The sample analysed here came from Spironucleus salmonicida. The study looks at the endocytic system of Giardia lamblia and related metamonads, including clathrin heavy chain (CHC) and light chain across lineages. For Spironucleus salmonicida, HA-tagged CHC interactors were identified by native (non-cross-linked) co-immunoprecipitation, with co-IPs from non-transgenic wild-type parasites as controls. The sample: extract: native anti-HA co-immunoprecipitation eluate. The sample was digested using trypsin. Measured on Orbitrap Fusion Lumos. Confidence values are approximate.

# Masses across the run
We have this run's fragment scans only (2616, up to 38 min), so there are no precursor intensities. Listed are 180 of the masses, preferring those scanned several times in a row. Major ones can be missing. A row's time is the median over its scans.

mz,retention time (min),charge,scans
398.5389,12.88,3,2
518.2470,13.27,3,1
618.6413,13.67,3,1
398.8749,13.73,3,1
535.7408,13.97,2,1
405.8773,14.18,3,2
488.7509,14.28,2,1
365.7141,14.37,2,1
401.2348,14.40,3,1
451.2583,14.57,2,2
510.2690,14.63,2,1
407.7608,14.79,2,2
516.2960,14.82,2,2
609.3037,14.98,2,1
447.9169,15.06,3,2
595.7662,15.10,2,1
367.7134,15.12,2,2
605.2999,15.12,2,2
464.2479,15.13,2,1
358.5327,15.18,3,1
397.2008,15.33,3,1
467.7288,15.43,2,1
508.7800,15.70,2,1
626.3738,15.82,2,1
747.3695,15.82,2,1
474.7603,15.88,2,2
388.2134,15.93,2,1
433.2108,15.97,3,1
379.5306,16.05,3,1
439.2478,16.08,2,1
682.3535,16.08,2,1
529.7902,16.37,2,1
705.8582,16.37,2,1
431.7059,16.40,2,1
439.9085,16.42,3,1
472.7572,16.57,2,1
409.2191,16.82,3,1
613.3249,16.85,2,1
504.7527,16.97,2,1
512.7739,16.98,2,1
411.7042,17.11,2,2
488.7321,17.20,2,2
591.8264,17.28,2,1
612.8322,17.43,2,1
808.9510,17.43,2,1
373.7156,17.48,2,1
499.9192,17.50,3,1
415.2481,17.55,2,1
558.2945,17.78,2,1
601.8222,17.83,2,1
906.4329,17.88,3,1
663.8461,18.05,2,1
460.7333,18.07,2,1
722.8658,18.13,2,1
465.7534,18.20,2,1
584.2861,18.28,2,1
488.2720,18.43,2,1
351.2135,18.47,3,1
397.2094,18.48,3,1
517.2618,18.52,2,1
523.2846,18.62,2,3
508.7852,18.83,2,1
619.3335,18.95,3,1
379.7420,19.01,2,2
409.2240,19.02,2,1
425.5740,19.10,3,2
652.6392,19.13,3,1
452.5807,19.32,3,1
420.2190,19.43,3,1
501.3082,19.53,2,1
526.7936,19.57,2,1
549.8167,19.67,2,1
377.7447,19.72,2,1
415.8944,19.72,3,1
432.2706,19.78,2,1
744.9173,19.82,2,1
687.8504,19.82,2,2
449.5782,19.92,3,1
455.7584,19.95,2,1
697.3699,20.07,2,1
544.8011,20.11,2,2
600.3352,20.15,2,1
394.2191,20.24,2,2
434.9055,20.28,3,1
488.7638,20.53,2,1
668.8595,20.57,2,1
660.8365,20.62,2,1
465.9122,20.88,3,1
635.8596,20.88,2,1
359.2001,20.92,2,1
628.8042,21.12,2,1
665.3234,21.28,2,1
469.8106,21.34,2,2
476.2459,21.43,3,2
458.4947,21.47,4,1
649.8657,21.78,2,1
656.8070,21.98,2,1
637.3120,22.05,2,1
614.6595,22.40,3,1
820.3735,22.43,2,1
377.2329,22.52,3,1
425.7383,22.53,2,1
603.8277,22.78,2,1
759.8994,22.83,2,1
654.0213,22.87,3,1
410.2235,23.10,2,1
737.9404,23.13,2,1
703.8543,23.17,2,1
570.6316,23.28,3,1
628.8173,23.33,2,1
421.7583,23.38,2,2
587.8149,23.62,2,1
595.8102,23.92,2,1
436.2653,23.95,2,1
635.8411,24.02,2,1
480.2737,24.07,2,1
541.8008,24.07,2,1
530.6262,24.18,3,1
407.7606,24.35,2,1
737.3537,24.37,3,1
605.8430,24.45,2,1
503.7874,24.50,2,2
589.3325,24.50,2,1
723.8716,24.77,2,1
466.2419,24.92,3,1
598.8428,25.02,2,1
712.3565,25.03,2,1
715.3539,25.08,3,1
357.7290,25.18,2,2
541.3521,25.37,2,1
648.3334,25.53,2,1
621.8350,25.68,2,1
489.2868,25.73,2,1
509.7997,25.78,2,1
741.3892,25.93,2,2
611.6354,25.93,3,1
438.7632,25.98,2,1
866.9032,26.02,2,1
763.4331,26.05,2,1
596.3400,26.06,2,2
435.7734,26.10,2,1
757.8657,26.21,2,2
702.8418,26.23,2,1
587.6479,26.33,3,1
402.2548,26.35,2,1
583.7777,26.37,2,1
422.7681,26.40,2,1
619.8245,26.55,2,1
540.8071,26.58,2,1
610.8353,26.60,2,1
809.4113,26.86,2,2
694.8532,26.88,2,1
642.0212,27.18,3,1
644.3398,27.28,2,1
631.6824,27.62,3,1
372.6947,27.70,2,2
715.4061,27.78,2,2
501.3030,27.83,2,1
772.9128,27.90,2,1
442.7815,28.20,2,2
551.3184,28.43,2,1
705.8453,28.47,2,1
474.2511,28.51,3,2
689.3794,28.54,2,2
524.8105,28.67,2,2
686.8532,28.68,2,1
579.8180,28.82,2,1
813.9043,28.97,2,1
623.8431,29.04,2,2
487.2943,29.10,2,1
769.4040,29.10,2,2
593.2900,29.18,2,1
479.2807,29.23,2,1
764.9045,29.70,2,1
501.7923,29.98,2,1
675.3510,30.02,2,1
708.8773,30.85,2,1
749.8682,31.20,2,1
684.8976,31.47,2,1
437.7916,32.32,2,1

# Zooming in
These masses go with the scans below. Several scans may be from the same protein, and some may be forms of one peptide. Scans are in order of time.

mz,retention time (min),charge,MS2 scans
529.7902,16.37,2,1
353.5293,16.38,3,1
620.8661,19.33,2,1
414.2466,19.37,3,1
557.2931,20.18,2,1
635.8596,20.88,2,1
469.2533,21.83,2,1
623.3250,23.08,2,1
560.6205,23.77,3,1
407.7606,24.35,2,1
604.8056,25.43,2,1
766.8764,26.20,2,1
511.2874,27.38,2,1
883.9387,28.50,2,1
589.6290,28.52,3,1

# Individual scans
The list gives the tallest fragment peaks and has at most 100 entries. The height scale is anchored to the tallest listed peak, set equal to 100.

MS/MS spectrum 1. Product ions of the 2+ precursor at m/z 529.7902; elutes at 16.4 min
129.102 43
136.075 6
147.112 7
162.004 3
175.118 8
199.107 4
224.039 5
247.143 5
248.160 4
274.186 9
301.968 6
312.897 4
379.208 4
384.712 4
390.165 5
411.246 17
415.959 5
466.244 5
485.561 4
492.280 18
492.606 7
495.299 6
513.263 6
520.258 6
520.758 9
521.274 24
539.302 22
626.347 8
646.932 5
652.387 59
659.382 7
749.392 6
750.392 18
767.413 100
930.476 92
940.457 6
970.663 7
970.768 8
ID: KYDLQHVR
Confidence: 0.99
Alternatives: none close
From: Vesicle-fusing ATPase (SS50377_26433, A0A9P8RWS5)
Fragment ions:
175.118  y1
274.186  y2
411.246  y3
539.302  y4
652.387  y5
767.413  y6
930.476  y7
750.392  y6-17
390.165  b3-17
521.274  p-17(2+)
379.208  internal-LQH
136.075  imm. Y

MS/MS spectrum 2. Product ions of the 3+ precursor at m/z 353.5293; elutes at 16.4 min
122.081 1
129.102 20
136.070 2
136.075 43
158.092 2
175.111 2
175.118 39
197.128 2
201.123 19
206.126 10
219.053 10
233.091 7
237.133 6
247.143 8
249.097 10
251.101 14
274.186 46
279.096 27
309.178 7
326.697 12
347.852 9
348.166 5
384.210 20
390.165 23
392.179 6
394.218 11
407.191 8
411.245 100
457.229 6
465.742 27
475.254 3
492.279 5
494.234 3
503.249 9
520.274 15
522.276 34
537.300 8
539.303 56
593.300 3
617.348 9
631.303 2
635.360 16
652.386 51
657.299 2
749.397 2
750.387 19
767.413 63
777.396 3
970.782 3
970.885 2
Same neutral mass as scan 1, at another charge and at about the same time. The peaks in common include scan 1's y1, y2, y3, y4, y5 and y6.
ID: KYDLQHVR
Confidence: 0.99
Alternatives: none close
From: Vesicle-fusing ATPase (SS50377_26433, A0A9P8RWS5)
Fragment ions:
175.118  y1
274.186  y2
411.245  y3
206.126  y3(2+)
539.303  y4
652.386  y5
326.697  y5(2+)
767.413  y6
384.210  y6(2+)
465.742  y7(2+)
407.191  b3
520.274  b4
158.092  y1-17
394.218  y3-17
522.276  y4-17
635.360  y5-17
749.397  y6-18
750.387  y6-17
457.229  y7-17(2+)
390.165  b3-17
503.249  b4-17
631.303  b5-17
492.279  a4
347.852  p-17(3+)
237.133  internal-HV
251.101  internal-YD-28
279.096  internal-YD
392.179  internal-YDL
494.234  internal-DLQH
136.075  imm. Y

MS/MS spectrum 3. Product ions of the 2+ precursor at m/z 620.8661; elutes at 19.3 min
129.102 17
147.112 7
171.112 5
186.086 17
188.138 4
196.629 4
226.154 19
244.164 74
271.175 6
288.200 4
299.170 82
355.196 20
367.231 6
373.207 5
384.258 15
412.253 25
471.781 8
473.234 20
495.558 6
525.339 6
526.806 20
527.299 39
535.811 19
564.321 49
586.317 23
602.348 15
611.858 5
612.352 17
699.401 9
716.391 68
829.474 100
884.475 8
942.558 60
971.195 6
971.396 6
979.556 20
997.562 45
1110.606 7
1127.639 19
ID: IGQLLNTKEPK
Confidence: 0.99
Alternatives: none close
From: Vesicle-fusing ATPase (SS50377_26433, A0A9P8RWS5)
Fragment ions:
147.112  y1
244.164  y2
373.207  y3
602.348  y5
716.391  y6
829.474  y7
942.558  y8
471.781  y8(2+)
535.811  y9(2+)
1127.639  y10
564.321  y10(2+)
171.112  b2
299.170  b3
412.253  b4
525.339  b5
997.562  b9
129.102  y1-18
226.154  y2-18
355.196  y3-18
526.806  y9-18(2+)
527.299  y9-17(2+)
1110.606  y10-17
979.556  b9-18
271.175  a3
384.258  a4
611.858  p-18(2+)
612.352  p-17(2+)
186.086  internal-GQ
473.234  internal-NTKE

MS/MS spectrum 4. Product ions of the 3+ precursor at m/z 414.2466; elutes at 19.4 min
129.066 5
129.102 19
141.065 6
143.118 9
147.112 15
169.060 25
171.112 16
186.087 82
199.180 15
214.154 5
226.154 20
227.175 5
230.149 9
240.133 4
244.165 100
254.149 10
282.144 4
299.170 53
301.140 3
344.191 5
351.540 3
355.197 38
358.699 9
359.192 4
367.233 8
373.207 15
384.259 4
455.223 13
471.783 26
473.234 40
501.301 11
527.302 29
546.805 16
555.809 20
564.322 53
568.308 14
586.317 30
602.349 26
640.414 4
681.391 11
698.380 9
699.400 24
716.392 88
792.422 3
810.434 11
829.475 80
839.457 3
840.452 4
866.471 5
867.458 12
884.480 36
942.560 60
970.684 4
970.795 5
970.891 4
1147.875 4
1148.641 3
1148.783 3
The same neutral mass as scan 3, at another charge and at about the same time. Shared peaks include that scan's y2, y3, y5, y6, y7, y8, y8(2+) and y10(2+).
ID: IGQLLNTKEPK
Confidence: 0.99
Alternatives: none close
From: Vesicle-fusing ATPase (SS50377_26433, A0A9P8RWS5)
Fragment ions:
147.112  y1
244.165  y2
373.207  y3
501.301  y4
602.349  y5
716.392  y6
358.699  y6(2+)
829.475  y7
942.560  y8
471.783  y8(2+)
564.322  y10(2+)
171.112  b2
299.170  b3
129.102  y1-18
226.154  y2-18
355.197  y3-18
698.380  y6-18
527.302  y9-17(2+)
555.809  y10-17(2+)
282.144  b3-17
143.118  a2
186.087  internal-GQ
199.180  internal-LL-28
227.175  internal-LL
230.149  internal-TK
344.191  internal-NTK
359.192  internal-TKE
473.234  internal-NTKE

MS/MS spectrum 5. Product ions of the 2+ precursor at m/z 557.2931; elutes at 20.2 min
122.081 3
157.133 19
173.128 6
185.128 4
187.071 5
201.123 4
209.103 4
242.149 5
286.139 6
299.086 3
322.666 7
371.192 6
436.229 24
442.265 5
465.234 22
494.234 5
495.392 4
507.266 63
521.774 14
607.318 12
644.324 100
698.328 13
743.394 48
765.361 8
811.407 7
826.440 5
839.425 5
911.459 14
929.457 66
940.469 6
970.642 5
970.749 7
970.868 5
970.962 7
ID: ALGEVHAGFGR
Confidence: 0.99
Alternatives: none close
From: Vesicle-fusing ATPase (SS50377_26433, A0A9P8RWS5)
Fragment ions:
436.229  y4
507.266  y5
644.324  y6
322.666  y6(2+)
743.394  y7
929.457  y9
465.234  y9(2+)
521.774  y10(2+)
185.128  b2
242.149  b3
371.192  b4
607.318  b6
157.133  a2
187.071  internal-GE
209.103  internal-HA
286.139  internal-GEV

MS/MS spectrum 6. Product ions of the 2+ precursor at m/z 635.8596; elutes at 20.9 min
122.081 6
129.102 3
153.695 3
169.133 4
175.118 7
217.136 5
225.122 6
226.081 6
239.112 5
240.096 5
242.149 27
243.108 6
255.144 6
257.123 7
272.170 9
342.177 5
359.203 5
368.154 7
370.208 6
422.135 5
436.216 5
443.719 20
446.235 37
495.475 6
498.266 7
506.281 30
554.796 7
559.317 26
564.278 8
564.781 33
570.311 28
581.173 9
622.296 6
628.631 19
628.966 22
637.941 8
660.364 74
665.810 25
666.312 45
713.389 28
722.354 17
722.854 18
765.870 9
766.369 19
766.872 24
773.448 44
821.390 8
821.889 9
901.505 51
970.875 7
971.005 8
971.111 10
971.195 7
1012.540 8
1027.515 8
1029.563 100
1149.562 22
ID: IQQQLTISSPR
Confidence: 0.99
Alternatives: none close
From: Uncharacterized protein (SS50377_11373, V6LV19)
Fragment ions:
175.118  y1
272.170  y2
359.203  y3
446.235  y4
559.317  y5
660.364  y6
773.448  y7
901.505  y8
1029.563  y9
242.149  b2
370.208  b3
498.266  b4
255.144  y2-17
342.177  y3-17
1012.540  y9-17
506.281  y9-18(2+)
570.311  y10-18(2+)
225.122  b2-17
257.123  internal-QQ

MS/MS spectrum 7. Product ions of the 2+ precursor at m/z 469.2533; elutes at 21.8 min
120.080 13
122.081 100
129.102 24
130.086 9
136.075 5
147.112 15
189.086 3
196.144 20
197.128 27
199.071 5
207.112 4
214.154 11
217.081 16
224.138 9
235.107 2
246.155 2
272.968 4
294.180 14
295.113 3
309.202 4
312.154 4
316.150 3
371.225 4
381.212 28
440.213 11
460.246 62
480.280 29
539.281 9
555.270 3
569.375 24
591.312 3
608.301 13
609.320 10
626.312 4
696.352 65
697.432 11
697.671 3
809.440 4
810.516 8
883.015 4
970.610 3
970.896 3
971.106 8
ID: QLSEVSFK
Confidence: 0.99
Alternatives: none close
From: Uncharacterized protein (SS50377_16959, V6LG76)
Fragment ions:
147.112  y1
294.180  y2
381.212  y3
480.280  y4
609.320  y5
696.352  y6
809.440  y7
129.102  y1-18
130.086  y1-17
591.312  y5-18
224.138  b2-18
312.154  b3-17
440.213  b4-18
539.281  b5-18
626.312  b6-18
214.154  a2
460.246  p-18(2+)
189.086  internal-SE-28
199.071  internal-SE-18
207.112  internal-SF-28
217.081  internal-SE
235.107  internal-SF
316.150  internal-SEV
120.080  imm. F

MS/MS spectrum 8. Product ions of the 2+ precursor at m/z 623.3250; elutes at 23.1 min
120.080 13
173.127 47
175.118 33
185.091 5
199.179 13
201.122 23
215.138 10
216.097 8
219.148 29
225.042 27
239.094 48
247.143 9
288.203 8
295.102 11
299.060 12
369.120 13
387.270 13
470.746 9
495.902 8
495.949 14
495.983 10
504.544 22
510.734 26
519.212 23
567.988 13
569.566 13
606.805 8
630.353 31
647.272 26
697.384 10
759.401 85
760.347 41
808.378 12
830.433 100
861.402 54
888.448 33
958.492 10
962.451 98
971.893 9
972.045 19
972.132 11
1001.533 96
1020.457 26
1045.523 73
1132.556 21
ID: SLSQAEQDVLR
Confidence: 0.98
Alternatives: none close
From: 4-alpha-glucanotransferase (SS50377_18192, V6LF60)
Fragment ions:
175.118  y1
288.203  y2
387.270  y3
630.353  y5
759.401  y6
830.433  y7
958.492  y8
1045.523  y9
201.122  b2
470.746  y8-18(2+)
173.127  a2

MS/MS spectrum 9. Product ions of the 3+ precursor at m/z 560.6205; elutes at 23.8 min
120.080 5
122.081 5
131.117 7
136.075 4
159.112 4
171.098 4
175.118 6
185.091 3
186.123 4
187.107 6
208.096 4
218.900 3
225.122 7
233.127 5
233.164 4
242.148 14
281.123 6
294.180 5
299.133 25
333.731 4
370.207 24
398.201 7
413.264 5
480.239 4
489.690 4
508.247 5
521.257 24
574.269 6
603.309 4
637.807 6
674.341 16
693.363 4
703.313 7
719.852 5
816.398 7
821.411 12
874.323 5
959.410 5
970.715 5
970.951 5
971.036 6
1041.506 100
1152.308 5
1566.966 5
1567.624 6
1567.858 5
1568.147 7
ID: LQPSNVPQIEFHDR
Confidence: 0.90
Alternatives: none close
From: Uncharacterized protein (SS50377_11373, V6LV19)
Fragment ions:
175.118  y1
574.269  y4
703.313  y5
816.398  y6
1041.506  y8
521.257  y8(2+)
719.852  y12(2+)
480.239  y12(3+)
242.148  b2
225.122  b2-17
185.091  internal-PS
281.123  internal-PSN-18
299.133  internal-PSN
398.201  internal-PSNV
120.080  imm. F

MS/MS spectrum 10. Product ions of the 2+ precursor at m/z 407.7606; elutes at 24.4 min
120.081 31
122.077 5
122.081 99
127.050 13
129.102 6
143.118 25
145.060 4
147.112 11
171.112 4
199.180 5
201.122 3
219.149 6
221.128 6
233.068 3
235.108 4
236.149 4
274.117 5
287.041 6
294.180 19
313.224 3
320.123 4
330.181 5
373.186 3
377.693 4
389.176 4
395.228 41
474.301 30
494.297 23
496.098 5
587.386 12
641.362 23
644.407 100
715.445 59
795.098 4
ID: VAGISLVR
Confidence: 0.85
Alternatives: none close
From: 4-alpha-glucanotransferase (SS50377_18192, V6LF60)
Fragment ions:
474.301  y4
587.386  y5
644.407  y6
715.445  y7
171.112  b2
143.118  a2

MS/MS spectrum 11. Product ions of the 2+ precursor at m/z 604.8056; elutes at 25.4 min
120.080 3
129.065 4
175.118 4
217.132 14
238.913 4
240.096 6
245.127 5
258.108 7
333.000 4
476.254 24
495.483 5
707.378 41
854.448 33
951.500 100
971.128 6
ID: EQPFGTQFVR
Confidence: 0.90
Alternatives: none close
From: Uncharacterized protein (SS50377_13418, V6M0F3)
Fragment ions:
175.118  y1
707.378  y6
854.448  y7
951.500  y8
476.254  y8(2+)
258.108  b2
240.096  b2-18
217.132  internal-PF-28
245.127  internal-PF
120.080  imm. F

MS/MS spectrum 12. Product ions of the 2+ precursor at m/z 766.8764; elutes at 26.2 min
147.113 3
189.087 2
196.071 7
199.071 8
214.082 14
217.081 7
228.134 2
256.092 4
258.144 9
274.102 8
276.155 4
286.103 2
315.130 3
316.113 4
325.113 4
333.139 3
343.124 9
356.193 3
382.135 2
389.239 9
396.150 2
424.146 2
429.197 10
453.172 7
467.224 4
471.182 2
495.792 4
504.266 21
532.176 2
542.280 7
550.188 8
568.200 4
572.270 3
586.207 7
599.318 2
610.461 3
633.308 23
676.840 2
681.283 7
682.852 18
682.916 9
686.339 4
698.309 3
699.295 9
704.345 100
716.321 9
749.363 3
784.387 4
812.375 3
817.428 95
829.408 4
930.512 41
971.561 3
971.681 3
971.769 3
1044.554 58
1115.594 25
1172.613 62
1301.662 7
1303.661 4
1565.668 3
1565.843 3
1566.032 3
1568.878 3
ID: GSSEGANLIAEDLEK
Confidence: 0.99
Alternatives: none close
From: Vesicle-fusing ATPase (SS50377_26433, A0A9P8RWS5)
Fragment ions:
147.113  y1
276.155  y2
389.239  y3
504.266  y4
633.308  y5
704.345  y6
817.428  y7
930.512  y8
1044.554  y9
1115.594  y10
1172.613  y11
1301.662  y12
716.321  b8
829.408  b9
258.144  y2-18
686.339  y6-18
214.082  b3-18
343.124  b4-18
471.182  b6-18
586.207  b7-17
698.309  b8-18
699.295  b8-17
812.375  b9-17
189.087  internal-SE-28
199.071  internal-SE-18
217.081  internal-SE
228.134  internal-NL
256.092  internal-SEG-18
274.102  internal-SEG
316.113  internal-AED
356.193  internal-GANL
429.197  internal-IAED

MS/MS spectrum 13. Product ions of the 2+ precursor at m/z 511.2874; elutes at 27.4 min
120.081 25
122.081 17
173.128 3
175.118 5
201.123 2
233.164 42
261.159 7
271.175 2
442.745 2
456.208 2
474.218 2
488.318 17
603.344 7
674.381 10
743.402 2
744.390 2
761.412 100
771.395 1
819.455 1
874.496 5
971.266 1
ID: FISADSLIR
Confidence: 0.99
Alternatives: none close
From: Vesicle-fusing ATPase (SS50377_26433, A0A9P8RWS5)
Fragment ions:
175.118  y1
488.318  y4
603.344  y5
674.381  y6
761.412  y7
874.496  y8
261.159  b2
271.175  y2-17
743.402  y7-18
744.390  y7-17
233.164  a2
173.128  internal-IS-28
201.123  internal-IS
120.081  imm. F

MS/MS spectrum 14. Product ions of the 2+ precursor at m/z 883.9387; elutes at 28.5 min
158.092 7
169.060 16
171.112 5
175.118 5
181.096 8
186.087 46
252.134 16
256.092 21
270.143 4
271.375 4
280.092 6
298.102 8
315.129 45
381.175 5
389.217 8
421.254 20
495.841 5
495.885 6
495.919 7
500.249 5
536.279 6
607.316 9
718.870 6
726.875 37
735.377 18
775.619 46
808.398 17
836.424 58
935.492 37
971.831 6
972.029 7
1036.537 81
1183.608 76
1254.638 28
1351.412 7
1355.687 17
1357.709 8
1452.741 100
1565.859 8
ID: NAEPTAFTVTQADFVR
Confidence: 0.99
Alternatives: none close
From: Vesicle-fusing ATPase (SS50377_26433, A0A9P8RWS5)
Fragment ions:
175.118  y1
421.254  y3
536.279  y4
607.316  y5
735.377  y6
836.424  y7
935.492  y8
1036.537  y9
1183.608  y10
1254.638  y11
1355.687  y12
1452.741  y13
726.875  y13(2+)
186.087  b2
315.129  b3
169.060  b2-17
298.102  b3-17
158.092  a2
252.134  internal-PTA-18
270.143  internal-PTA

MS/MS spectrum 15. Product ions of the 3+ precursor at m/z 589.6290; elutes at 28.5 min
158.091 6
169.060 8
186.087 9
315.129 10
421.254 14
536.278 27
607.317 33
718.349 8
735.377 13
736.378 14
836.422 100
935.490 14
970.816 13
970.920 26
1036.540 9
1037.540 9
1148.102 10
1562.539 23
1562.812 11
Same neutral mass as scan 14, in a different charge state and at about the same time. Recurring here: that scan's b3, y3, y4, y5, y6, y7, y8 and y9.
ID: NAEPTAFTVTQADFVR
Confidence: 0.99
Alternatives: none close
From: Vesicle-fusing ATPase (SS50377_26433, A0A9P8RWS5)
Fragment ions:
421.254  y3
536.278  y4
607.317  y5
735.377  y6
836.422  y7
935.490  y8
1036.540  y9
186.087  b2
315.129  b3
718.349  y6-17
169.060  b2-17
158.091  a2
1037.540  y9+i

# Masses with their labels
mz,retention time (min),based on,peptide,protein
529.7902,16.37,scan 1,KYDLQHVR,Vesicle-fusing ATPase (A0A9P8RWS5)
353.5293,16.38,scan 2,KYDLQHVR,Vesicle-fusing ATPase (A0A9P8RWS5)
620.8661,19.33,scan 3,IGQLLNTKEPK,Vesicle-fusing ATPase (A0A9P8RWS5)
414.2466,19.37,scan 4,IGQLLNTKEPK,Vesicle-fusing ATPase (A0A9P8RWS5)
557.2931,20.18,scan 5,ALGEVHAGFGR,Vesicle-fusing ATPase (A0A9P8RWS5)
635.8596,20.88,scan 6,IQQQLTISSPR,Uncharacterized protein (V6LV19)
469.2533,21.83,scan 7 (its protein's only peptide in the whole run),QLSEVSFK,Uncharacterized protein (V6LG76) (rests on one peptide)
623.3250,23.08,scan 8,SLSQAEQDVLR,4-alpha-glucanotransferase (V6LF60)
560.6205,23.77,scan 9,LQPSNVPQIEFHDR,Uncharacterized protein (V6LV19)
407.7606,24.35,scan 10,VAGISLVR,4-alpha-glucanotransferase (V6LF60)
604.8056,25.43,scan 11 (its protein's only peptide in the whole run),EQPFGTQFVR,Uncharacterized protein (V6M0F3) (rests on one peptide)
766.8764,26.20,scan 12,GSSEGANLIAEDLEK,Vesicle-fusing ATPase (A0A9P8RWS5)
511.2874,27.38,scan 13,FISADSLIR,Vesicle-fusing ATPase (A0A9P8RWS5)
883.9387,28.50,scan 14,NAEPTAFTVTQADFVR,Vesicle-fusing ATPase (A0A9P8RWS5)
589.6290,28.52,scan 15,NAEPTAFTVTQADFVR,Vesicle-fusing ATPase (A0A9P8RWS5)

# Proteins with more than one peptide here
- Scans 1, 2, 3, 4, 5, 12, 13, 14 and 15: 6 peptides of Vesicle-fusing ATPase (SS50377_26433, A0A9P8RWS5). These scans cover residues 242-249, 268-278, 462-488, 561-569 and 718-732 of its 739 residues.
- Scans 6 and 9: 2 peptides of Uncharacterized protein (SS50377_11373, V6LV19). These scans cover residues 454-478 of its 625 residues.
- Scans 8 and 10: 2 peptides of 4-alpha-glucanotransferase (SS50377_18192, V6LF60). These scans cover residues 225-232 and 597-607 of its 778 residues.